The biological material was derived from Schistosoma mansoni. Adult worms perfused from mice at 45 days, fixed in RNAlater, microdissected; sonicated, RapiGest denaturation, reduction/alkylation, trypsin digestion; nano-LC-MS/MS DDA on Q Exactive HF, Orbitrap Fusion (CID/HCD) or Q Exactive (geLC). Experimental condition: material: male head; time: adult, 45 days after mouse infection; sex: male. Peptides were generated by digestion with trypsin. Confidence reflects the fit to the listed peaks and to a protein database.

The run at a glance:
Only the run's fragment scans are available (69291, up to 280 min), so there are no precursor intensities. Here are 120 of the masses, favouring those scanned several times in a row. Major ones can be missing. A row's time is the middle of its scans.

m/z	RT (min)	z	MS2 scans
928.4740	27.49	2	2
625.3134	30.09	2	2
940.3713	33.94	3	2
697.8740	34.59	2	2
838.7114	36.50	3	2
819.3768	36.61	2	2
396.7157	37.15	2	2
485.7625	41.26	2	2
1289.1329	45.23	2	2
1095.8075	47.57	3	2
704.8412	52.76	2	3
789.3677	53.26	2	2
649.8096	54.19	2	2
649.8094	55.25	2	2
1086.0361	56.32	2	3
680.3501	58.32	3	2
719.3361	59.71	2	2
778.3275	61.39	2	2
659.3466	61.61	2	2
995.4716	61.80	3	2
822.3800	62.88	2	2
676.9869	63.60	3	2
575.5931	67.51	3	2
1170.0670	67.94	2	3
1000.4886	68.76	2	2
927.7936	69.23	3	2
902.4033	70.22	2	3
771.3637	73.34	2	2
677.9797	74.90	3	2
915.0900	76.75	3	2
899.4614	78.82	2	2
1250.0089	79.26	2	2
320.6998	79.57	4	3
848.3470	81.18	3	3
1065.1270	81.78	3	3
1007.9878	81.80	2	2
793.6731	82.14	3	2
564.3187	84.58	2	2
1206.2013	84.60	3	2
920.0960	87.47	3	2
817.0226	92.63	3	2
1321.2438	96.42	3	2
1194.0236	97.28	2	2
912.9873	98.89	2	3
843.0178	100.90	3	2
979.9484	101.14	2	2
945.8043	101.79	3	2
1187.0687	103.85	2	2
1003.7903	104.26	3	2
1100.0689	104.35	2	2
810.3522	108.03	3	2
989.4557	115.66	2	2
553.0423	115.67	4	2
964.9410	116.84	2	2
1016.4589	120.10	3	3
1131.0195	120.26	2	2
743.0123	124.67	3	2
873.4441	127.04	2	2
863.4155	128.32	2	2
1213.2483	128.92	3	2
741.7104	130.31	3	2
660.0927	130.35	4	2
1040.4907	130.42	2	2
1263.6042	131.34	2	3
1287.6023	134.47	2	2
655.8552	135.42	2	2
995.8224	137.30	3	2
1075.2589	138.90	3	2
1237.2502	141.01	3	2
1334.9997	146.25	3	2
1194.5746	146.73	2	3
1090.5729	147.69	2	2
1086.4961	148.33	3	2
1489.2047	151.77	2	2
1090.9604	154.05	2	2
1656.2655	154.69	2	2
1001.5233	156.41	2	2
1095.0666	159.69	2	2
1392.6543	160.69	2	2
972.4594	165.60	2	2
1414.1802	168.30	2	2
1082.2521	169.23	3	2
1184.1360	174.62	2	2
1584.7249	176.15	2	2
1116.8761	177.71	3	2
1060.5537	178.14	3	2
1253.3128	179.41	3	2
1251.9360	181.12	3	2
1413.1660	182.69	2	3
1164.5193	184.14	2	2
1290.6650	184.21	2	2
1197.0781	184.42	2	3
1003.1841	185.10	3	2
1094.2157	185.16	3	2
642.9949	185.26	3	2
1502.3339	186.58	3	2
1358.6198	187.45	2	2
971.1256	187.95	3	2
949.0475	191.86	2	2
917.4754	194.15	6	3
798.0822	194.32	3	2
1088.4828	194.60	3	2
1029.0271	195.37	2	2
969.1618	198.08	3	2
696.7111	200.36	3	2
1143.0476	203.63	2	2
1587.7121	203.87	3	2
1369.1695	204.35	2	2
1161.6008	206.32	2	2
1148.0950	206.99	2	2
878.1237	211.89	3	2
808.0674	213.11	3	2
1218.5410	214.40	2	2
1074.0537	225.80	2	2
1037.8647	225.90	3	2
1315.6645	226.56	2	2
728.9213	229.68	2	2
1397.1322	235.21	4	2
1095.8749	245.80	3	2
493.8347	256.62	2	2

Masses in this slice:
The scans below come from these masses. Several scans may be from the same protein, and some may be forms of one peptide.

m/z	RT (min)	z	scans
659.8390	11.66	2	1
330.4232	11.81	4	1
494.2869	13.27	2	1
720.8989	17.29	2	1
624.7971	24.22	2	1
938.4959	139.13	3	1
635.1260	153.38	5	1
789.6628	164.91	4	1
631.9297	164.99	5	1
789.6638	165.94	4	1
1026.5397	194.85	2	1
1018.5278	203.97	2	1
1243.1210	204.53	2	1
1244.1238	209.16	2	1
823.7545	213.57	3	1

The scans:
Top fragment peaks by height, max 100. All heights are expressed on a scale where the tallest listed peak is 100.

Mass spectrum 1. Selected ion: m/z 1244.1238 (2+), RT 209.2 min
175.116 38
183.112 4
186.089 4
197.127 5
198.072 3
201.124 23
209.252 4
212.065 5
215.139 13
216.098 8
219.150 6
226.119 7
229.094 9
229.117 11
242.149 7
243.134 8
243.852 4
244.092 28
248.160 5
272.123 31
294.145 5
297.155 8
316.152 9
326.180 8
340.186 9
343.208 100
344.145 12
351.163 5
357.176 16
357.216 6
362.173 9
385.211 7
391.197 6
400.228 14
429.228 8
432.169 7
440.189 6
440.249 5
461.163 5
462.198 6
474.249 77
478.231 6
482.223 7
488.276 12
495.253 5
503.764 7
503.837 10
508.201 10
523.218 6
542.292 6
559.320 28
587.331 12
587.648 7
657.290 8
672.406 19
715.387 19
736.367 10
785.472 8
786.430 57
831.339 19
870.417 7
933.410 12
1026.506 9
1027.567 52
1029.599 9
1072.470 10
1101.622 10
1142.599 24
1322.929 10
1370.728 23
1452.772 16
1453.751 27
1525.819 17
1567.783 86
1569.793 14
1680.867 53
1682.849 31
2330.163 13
Fragment assignments: 175.116 y1; 272.123 b3; 326.180 y3-17; 343.208 y3; 344.145 int DLD; 357.176 int LDQ; 385.211 b4; 474.249 y4; 482.223 b5-18; 587.331 y5; 715.387 y6; 786.430 y7; 1027.567 y9; 1142.599 y10; 1567.783 y14-64; 1680.867 y15-64
Likeliest peptide: GVDLDQLLDM[Oxidation]NLDQIAQLMPAR at M+2
Posterior probability: 0.65
Alternatives: GVDLDQLLDM[Oxidation]N[Deamidated]LDQIAQLMPAR at M+1 - 0.15; GVDLDQ[Deamidated]LLDM[Oxidation]NLDQIAQLMPAR at M+1 - 0.05
Either deamidation, or the instrument picked a heavier isotope.

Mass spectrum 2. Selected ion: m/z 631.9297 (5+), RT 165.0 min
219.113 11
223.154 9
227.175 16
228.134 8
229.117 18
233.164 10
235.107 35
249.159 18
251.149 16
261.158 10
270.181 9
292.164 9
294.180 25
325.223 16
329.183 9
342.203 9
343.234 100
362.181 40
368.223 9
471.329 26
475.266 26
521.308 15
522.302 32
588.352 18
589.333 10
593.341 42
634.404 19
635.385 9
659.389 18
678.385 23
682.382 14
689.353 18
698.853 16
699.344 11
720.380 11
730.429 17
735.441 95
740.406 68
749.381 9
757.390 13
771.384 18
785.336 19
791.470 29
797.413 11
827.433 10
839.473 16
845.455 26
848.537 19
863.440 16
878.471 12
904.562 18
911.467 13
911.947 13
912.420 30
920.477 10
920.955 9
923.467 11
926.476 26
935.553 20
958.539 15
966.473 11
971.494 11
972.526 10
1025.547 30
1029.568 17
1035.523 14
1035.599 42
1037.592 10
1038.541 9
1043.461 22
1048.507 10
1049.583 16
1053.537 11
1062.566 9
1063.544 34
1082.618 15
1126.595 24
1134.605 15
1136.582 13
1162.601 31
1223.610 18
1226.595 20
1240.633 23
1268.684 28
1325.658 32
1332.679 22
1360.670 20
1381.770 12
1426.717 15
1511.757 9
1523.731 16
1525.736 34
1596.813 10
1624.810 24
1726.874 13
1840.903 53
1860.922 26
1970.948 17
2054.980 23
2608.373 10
Fragment assignments: 235.107 b2; 325.223 y3-18; 343.234 y3; 368.223 y6^2+; 471.329 y4; 682.382 y12-18^2+; 735.441 y6; 848.537 y7; 935.553 y8; 1082.618 y9; 1268.684 y11; 1381.770 y12
Likeliest peptide: SFNTVEIRPEMLGHYLGEFSITYKPVK
Posterior probability: 0.90

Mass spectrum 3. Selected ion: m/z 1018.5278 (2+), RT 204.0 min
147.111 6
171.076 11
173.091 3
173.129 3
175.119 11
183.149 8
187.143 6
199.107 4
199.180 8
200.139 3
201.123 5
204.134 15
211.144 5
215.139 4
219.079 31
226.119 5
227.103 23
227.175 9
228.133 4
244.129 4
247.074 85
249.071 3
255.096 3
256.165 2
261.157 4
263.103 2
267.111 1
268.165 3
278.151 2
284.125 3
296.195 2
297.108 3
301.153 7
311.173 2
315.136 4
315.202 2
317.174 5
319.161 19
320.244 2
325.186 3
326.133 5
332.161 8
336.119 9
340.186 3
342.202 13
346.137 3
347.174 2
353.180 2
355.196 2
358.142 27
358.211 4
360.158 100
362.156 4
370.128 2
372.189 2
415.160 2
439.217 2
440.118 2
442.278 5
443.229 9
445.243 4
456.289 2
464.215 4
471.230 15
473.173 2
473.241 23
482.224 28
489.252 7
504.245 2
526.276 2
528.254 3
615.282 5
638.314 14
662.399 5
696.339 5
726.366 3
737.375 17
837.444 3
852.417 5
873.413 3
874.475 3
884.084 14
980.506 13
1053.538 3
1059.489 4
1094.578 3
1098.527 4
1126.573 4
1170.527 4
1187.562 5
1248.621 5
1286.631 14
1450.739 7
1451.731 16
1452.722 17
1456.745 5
Fragment assignments: 147.111 y1; 183.149 int LP-28; 199.107 int PE-28; 199.180 int II-28; 204.134 y2; 211.144 int LP; 219.079 a2; 226.119 int GSV-18; 227.103 int PE; 227.175 int II; 244.129 int GSV; 247.074 b2; 256.165 int VVG; 301.153 y3-18; 319.161 y3; 332.161 a3; 336.119 int YN[Deamidated]G; 340.186 int LPE; 358.142 int PEM; 360.158 b3; 464.215 y4-18; 471.230 int LPEM; 473.241 b4; 482.224 y4; 615.282 int PEMIGS; 638.314 y6; 737.375 y7; 980.506 y10
Likeliest peptide: DMIILPEMIGSVVGVYN[Deamidated]GK
Posterior probability: 0.95

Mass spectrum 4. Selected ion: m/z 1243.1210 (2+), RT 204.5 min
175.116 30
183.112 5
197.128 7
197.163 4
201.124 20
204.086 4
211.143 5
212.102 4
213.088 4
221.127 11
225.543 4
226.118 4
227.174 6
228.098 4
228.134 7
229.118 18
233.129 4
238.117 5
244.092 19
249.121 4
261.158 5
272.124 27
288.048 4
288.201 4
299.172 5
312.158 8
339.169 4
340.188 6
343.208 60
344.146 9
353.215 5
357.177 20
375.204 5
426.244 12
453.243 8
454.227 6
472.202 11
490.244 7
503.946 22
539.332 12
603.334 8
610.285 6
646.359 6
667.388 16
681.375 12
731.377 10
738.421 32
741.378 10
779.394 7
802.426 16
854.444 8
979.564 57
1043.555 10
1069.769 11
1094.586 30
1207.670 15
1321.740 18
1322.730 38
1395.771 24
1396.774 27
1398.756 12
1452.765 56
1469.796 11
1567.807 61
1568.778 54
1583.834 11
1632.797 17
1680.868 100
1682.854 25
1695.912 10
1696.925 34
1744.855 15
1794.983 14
Fragment assignments: 175.116 y1; 272.124 b3; 343.208 y3; 426.244 y4-64; 490.244 y4; 539.332 y5-64; 603.334 y5; 610.285 b6-18; 667.388 y6-64; 731.377 y6; 738.421 y7-64; 741.378 b7; 802.426 y7; 979.564 y9-64; 1043.555 y9; 1094.586 y10-64; 1207.670 y11-64; 1452.765 y13-64; 1680.868 y15-64; 1744.855 y15
Likeliest peptide: GVDLDQLLDMNLDQIAQLM[Oxidation]PAR
Posterior probability: 0.90

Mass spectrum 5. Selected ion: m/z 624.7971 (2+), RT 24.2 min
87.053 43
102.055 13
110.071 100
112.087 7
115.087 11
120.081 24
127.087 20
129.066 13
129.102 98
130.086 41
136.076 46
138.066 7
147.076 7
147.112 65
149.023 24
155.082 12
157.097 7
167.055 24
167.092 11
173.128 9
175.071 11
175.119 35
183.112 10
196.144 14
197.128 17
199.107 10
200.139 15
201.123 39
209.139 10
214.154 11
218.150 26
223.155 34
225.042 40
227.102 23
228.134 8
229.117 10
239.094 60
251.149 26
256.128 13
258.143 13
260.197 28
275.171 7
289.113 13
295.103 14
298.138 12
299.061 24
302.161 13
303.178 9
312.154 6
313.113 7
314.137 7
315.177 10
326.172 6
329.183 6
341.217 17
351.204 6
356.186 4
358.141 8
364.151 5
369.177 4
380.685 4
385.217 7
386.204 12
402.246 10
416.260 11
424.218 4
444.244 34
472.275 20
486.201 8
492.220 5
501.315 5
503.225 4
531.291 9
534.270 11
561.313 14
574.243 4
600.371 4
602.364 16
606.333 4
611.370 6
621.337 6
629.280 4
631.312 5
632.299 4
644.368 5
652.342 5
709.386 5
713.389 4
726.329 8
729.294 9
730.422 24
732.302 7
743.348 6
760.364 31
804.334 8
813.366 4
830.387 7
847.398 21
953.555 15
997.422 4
Fragment assignments: 102.055 imm. E; 129.102 y1-18; 130.086 y1-17; 147.076 a2; 147.112 y1; 175.071 b2; 258.143 y2-17; 275.171 y2; 289.113 b3; 380.685 y6^2+; 385.217 y3-18; 386.204 y3-17; 534.270 y4; 760.364 y6; 847.398 y7
Likeliest peptide: SSNLSPEMQQK
Posterior probability: 0.99

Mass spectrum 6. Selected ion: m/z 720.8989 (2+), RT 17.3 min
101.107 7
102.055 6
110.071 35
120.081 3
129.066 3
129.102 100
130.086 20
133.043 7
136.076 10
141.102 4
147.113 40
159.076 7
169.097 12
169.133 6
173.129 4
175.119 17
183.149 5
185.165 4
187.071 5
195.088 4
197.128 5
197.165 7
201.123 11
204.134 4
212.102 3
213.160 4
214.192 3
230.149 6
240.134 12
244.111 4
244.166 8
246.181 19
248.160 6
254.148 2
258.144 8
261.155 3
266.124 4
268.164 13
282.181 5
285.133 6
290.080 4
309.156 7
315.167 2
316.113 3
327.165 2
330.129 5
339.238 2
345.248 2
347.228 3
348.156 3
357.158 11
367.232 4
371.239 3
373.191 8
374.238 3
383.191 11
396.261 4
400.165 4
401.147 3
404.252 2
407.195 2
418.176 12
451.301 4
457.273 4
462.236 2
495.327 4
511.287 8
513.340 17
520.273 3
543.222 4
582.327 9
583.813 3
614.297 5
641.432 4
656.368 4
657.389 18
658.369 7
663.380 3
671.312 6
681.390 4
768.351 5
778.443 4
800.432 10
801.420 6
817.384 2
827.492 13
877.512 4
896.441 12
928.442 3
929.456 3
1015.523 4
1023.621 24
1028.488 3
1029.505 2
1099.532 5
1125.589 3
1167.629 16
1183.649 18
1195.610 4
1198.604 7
Fragment assignments: 101.107 a1; 102.055 imm. E; 129.102 y1-18; 130.086 y1-17; 133.043 imm. C(cam); 147.113 y1; 230.149 a2; 240.134 b2-18; 246.181 y2; 254.148 int PVG; 258.144 b2; 268.164 int PAV; 315.167 int GEK; 345.248 y3; 357.158 int C[Carbamidomethyl]PV; 367.232 int PAVV; 383.191 int PVGE; 396.261 int KPAV; 400.165 b3-18; 401.147 b3-17; 418.176 b3; 511.287 int PVGEK; 513.340 y5; 583.813 y11-17^2+; 614.297 b5; 641.432 y6; 671.312 b6; 827.492 y8; 928.442 b8; 1023.621 y10; 1183.649 y11; 1195.610 b11
Likeliest peptide: KEC[Carbamidomethyl]PVGEKPAVVK
Posterior probability: 0.99

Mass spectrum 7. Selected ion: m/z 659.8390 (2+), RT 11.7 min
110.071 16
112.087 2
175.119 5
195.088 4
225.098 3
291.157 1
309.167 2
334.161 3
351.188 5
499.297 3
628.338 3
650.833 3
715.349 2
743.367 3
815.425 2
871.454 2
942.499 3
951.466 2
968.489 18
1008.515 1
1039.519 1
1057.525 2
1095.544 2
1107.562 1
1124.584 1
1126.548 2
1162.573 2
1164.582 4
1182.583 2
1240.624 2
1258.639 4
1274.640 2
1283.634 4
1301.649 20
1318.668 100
Fragment assignments: 110.071 imm. H; 112.087 imm. R-17; 175.119 y1; 195.088 b2; 334.161 b3-17; 351.188 b3; 650.833 precursor-18^2+; 715.349 y7; 815.425 b9-18; 951.466 y10-17; 968.489 y10; 1039.519 b11-18; 1057.525 b11; 1107.562 y11-17; 1124.584 y11; 1126.548 b12-18; 1164.582 y12-17; 1318.668 precursor
Likeliest peptide: HGRPGVGATHSSR
Posterior probability: 0.99

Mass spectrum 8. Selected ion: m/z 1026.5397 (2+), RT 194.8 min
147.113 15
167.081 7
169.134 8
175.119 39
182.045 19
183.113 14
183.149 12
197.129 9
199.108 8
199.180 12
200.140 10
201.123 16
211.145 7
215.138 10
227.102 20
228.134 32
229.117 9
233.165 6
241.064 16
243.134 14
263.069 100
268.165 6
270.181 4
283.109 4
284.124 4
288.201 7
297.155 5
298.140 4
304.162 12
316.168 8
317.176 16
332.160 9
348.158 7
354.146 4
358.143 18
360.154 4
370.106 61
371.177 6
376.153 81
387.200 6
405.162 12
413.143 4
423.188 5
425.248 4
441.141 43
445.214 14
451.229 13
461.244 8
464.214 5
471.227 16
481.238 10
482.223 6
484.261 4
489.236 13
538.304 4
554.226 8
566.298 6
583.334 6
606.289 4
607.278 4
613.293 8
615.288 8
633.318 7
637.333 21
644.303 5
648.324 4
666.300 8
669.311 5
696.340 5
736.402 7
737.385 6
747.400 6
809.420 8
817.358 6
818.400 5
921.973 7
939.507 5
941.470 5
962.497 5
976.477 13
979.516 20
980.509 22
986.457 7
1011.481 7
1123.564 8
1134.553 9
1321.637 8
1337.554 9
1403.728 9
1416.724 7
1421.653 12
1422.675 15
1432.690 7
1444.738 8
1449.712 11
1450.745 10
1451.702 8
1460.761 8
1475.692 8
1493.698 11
Fragment assignments: 147.113 y1; 263.069 b2; 348.158 a3; 358.143 b3-18; 376.153 b3; 461.244 a4; 464.214 y4-17; 471.227 b4-18; 481.238 y4; 489.236 b4; 637.333 y6; 736.402 y7; 962.497 y10-17; 979.516 y10; 1432.690 y14-17; 1449.712 y14
Likeliest peptide: DM[Oxidation]IILPEMIGSVVGVYNGK at M+1
Posterior probability: 0.99

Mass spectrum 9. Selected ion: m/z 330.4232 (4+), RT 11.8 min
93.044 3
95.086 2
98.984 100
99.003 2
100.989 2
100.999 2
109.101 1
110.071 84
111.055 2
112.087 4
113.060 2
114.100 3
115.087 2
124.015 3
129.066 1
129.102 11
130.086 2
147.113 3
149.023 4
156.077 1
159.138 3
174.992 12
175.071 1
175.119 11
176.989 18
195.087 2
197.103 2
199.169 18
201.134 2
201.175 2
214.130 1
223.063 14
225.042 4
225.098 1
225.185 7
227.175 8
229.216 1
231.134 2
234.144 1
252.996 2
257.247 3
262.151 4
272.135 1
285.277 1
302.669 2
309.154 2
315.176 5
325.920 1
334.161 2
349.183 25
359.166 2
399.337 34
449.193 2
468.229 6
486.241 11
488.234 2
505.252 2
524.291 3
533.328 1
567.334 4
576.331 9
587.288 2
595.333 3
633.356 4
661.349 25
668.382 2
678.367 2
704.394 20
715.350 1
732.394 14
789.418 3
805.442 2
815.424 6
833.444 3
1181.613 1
Same neutral mass as scan 7, at another charge and at about the same time. Recurring here: that scan's b2, y1 and y7.
Fragment assignments: 110.071 imm. H; 112.087 imm. R-17; 175.119 y1; 195.087 b2; 262.151 y2; 302.669 b6^2+; 325.920 precursor-18^4+; 334.161 b3-17; 349.183 y3; 468.229 y4-18; 486.241 y4; 488.234 b5-17; 587.288 y5; 633.356 a7; 661.349 b7; 704.394 a8; 715.350 y7; 732.394 b8; 805.442 a9; 815.424 b9-18; 833.444 b9; 1181.613 y12
Likeliest peptide: HGRPGVGATHSSR
Posterior probability: 0.99

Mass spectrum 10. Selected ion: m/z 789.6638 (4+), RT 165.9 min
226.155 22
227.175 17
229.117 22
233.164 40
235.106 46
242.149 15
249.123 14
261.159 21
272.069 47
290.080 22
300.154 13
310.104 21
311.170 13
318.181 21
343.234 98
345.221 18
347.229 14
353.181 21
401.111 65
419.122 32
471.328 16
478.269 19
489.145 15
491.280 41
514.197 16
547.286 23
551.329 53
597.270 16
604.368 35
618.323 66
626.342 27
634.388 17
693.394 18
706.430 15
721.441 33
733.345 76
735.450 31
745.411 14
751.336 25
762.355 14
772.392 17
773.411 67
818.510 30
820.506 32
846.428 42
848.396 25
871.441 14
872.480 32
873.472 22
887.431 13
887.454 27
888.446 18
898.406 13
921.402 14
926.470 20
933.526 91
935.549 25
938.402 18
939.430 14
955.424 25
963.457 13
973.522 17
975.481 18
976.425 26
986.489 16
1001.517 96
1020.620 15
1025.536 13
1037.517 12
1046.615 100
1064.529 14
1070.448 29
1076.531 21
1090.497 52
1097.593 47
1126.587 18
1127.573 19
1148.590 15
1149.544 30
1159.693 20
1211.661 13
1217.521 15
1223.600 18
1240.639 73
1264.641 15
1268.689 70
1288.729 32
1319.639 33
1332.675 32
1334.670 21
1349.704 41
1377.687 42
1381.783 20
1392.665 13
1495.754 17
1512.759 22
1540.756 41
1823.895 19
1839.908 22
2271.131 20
Same neutral mass as scan 2, in a different charge state. Shared peaks include scan 2's b2, y3, y4, y6, y8, y11 and y12.
Fragment assignments: 235.106 b2; 343.234 y3; 471.328 y4; 626.342 y11-17^2+; 634.388 y5; 735.450 y6; 935.549 y8; 1037.517 b18^2+; 1211.661 y10; 1268.689 y11; 1381.783 y12
Likeliest peptide: SFNTVEIRPEMLGHYLGEFSITYKPVK
Posterior probability: 0.90

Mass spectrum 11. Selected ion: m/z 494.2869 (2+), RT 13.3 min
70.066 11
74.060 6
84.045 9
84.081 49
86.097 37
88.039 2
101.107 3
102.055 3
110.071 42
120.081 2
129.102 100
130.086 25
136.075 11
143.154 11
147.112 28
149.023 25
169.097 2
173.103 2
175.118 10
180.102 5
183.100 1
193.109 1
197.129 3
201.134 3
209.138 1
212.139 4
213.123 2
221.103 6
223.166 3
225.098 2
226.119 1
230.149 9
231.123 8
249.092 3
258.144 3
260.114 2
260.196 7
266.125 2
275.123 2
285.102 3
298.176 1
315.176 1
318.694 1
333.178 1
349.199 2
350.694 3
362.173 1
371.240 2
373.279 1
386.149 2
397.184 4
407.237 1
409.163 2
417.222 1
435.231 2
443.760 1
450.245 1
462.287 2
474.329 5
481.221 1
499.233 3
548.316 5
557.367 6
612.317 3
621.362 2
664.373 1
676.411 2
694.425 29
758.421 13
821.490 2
Fragment assignments: 74.060 a1; 84.081 imm. K-17; 86.097 imm. L/I; 101.107 imm. K; 110.071 imm. H; 129.102 y1-18; 130.086 y1-17; 147.112 y1; 212.139 b2-18; 213.123 b2-17; 230.149 b2; 260.196 y2; 349.199 b3-18; 362.173 int M[Oxidation]TL; 373.279 y3; 386.149 int HM[Oxidation]T; 443.760 y7^2+; 450.245 b4-64; 462.287 precursor-64^2+; 474.329 y4; 499.233 int HM[Oxidation]TL; 557.367 y5-64; 621.362 y5; 664.373 b6-64; 694.425 y6-64; 758.421 y6
Likeliest peptide: TKHM[Oxidation]TLLK
Posterior probability: 0.99

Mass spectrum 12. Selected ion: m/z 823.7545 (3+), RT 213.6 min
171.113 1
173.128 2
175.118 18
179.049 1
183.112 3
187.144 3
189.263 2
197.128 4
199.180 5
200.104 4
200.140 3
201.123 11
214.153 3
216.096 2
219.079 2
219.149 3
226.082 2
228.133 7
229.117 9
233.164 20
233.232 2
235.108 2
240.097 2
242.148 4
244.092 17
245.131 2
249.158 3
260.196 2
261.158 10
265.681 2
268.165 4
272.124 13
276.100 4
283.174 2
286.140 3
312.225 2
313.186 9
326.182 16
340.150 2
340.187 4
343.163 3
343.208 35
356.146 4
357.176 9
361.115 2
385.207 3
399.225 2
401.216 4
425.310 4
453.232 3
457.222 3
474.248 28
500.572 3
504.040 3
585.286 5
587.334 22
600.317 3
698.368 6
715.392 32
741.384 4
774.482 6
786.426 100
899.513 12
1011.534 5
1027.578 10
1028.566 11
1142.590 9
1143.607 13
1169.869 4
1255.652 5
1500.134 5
Against scan 4, this peptide measures about 15.99 Da lighter. The peaks in common include that scan's b3, b7, y1 and y3. Moved by the same mass: scan 4's y4 to 474.248, y5 to 587.334, y6 to 715.392, y7 to 786.426, y9 to 1027.578.
Fragment assignments: 175.118 y1; 200.104 int AQ; 200.140 int NL-28; 214.153 int QL-28; 216.096 int DQ-28; 228.133 int NL; 229.117 y4-17^2+; 242.148 int QL; 244.092 int DQ; 245.131 int LM; 272.124 b3; 313.186 int QIA; 326.182 y3-17; 343.163 int NLD; 343.208 y3; 357.176 int LDQ; 361.115 int DMN; 385.207 b4; 457.222 y4-17; 474.248 y4; 587.334 y5; 698.368 y6-17; 715.392 y6; 741.384 b7; 786.426 y7; 899.513 y8; 1027.578 y9; 1142.590 y10
Likeliest peptide: GVDLDQLLDMNLDQIAQLMPAR
Posterior probability: 0.99

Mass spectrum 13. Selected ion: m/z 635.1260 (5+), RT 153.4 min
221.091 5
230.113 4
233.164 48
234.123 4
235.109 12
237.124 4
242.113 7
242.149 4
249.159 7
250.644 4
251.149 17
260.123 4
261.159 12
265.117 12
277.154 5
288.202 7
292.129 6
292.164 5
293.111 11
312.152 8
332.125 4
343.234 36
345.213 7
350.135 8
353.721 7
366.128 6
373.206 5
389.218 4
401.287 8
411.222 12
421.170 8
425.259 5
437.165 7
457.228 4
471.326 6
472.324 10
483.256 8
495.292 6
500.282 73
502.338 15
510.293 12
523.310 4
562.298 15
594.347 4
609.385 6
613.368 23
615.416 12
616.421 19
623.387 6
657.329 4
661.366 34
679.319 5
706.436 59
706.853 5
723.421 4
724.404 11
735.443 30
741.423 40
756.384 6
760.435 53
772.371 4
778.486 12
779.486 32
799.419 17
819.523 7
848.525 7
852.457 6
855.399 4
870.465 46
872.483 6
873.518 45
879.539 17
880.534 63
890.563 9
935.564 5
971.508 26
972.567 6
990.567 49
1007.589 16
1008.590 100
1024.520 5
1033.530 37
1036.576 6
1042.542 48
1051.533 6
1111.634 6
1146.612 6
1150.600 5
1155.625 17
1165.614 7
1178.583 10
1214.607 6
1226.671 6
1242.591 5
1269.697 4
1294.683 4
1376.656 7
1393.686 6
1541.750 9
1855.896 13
Relative to scan 10, the neutral mass is about 15.97 Da heavier. The peaks in common include that scan's b2, y3, y4, y6 and y8.
Fragment assignments: 235.109 b2; 332.125 b3-17; 343.234 y3; 471.326 y4; 735.443 y6; 848.525 y7; 935.564 y8
Likeliest peptide: SFNTVEIRPEM[Oxidation]LGHYLGEFSITYKPVK
Posterior probability: 0.60
Looks chimeric with: TTGIVLDSGDGVTHTVPIYEGYALPHAILR (5+), giving 260.123 b3; 288.202 y2; 401.287 y3; 472.324 y4; 609.385 y5; 706.436 y6; 819.523 y7; 890.563 y8

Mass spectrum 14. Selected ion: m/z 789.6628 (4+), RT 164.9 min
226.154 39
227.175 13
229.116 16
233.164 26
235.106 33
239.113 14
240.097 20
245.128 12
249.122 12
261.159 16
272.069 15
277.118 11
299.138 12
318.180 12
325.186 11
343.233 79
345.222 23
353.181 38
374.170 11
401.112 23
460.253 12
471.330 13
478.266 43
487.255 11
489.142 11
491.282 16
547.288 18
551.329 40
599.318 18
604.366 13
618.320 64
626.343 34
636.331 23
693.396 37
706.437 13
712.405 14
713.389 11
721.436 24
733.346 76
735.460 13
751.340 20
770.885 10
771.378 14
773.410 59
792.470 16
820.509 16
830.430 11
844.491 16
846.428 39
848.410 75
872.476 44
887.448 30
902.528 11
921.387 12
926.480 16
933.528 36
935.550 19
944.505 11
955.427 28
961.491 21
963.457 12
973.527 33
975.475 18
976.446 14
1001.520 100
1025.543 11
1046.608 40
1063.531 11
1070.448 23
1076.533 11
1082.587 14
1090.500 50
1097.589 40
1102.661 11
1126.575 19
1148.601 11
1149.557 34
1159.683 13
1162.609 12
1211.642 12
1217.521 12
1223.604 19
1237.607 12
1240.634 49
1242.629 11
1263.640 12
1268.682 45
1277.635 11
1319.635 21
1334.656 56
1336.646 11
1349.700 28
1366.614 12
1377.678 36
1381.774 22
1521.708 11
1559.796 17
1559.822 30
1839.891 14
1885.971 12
Same precursor as scan 10. The peaks in common include that scan's b2, y3, y4, y8, y11 and y12.
Fragment assignments: 235.106 b2; 343.233 y3; 471.330 y4; 626.343 y11-17^2+; 935.550 y8; 1268.682 y11; 1334.656 b23-17^2+; 1381.774 y12
Likeliest peptide: SFNTVEIRPEMLGHYLGEFSITYKPVK
Posterior probability: 0.60
Looks chimeric with: RGPPFAFVEFEDELDASDAVR (3+), giving 345.222 y3; 460.253 y4; 618.320 y6; 733.346 y7; 773.410 b7; 846.428 y8; 872.476 b8; 975.475 y9; 1001.520 b9; 1090.500 y10; 1277.635 b11; 1366.614 y12

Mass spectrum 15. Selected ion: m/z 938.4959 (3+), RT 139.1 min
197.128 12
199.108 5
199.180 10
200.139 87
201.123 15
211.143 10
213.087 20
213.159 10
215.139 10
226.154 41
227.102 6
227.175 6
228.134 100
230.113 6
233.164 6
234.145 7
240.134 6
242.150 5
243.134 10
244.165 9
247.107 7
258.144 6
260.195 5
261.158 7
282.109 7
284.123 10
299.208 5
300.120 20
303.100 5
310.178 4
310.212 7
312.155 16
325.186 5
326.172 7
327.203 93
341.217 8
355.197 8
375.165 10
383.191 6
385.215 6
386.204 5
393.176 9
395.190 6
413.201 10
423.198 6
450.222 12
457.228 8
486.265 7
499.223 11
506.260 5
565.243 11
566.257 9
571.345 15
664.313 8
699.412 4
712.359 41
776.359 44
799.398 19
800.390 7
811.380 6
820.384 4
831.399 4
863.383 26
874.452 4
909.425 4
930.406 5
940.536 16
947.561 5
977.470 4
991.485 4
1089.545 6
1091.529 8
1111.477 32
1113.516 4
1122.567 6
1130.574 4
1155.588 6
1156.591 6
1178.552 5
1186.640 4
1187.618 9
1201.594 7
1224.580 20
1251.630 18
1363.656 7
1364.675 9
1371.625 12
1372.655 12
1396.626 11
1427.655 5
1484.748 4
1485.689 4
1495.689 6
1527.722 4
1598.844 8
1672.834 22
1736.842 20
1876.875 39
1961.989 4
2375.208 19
Fragment assignments: 200.139 a2; 228.134 b2; 258.144 y2-17; 282.109 int PDS-18; 299.208 a3; 300.120 int PDS; 310.178 b3-17; 310.212 int VIP; 326.172 int IPD; 327.203 b3; 386.204 y3-17; 413.201 int IPDS; 423.198 y7-18^2+; 486.265 y4-64; 712.359 y6-64; 776.359 y6; 799.398 y7-64; 863.383 y7; 1130.574 y20-17^2+; 1187.618 y21^2+; 1427.655 y12; 1736.842 y15; 1961.989 y17
Likeliest peptide: NIVIPDSLPKPIVYSSNLSPEM[Oxidation]QQK
Posterior probability: 0.90

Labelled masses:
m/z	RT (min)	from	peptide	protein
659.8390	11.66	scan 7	HGRPGVGATHSSR	40S ribosomal protein S15 (G4VJN9)
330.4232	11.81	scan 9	HGRPGVGATHSSR	40S ribosomal protein S15 (G4VJN9)
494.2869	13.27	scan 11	TKHM[Oxidation]TLLK	40S ribosomal protein S15 (G4VJN9)
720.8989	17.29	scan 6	KEC[Carbamidomethyl]PVGEKPAVVK	40S ribosomal protein S15 (G4VJN9)
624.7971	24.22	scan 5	SSNLSPEMQQK	SmTAL10
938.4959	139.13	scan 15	NIVIPDSLPKPIVYSSNLSPEM[Oxidation]QQK	SmTAL10
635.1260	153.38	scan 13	SFNTVEIRPEM[Oxidation]LGHYLGEFSITYKPVK (uncertain)	40S ribosomal protein S15 (G4VJN9), if the peptide is right
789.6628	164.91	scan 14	SFNTVEIRPEMLGHYLGEFSITYKPVK (uncertain)	40S ribosomal protein S15 (G4VJN9), if the peptide is right
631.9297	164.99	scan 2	SFNTVEIRPEMLGHYLGEFSITYKPVK	40S ribosomal protein S15 (G4VJN9)
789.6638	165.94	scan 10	SFNTVEIRPEMLGHYLGEFSITYKPVK	40S ribosomal protein S15 (G4VJN9)
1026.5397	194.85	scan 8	DM[Oxidation]IILPEMIGSVVGVYNGK at M+1	40S ribosomal protein S15 (G4VJN9)
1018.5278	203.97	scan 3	DMIILPEMIGSVVGVYN[Deamidated]GK	40S ribosomal protein S15 (G4VJN9)
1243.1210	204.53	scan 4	GVDLDQLLDMNLDQIAQLM[Oxidation]PAR	40S ribosomal protein S15 (G4VJN9)
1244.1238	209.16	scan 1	GVDLDQLLDM[Oxidation]NLDQIAQLMPAR at M+2 (uncertain)	40S ribosomal protein S15 (G4VJN9)
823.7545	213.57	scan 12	GVDLDQLLDMNLDQIAQLMPAR	40S ribosomal protein S15 (G4VJN9)

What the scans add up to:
- Scans 1, 2, 3, 4, 6, 7, 8, 9, 10, 11 and 12: 6 peptides of 40S ribosomal protein S15 (G4VJN9). These scans cover residues 19-40, 51-58, 65-77 and 82-140 of its 145 residues. Scans 13 and 14 may belong here too.
- Scans 5 and 15: 2 peptides of Tegumental antigen (SmTAL10, G4VRC7). These scans cover residues 79-103 of its 185 residues.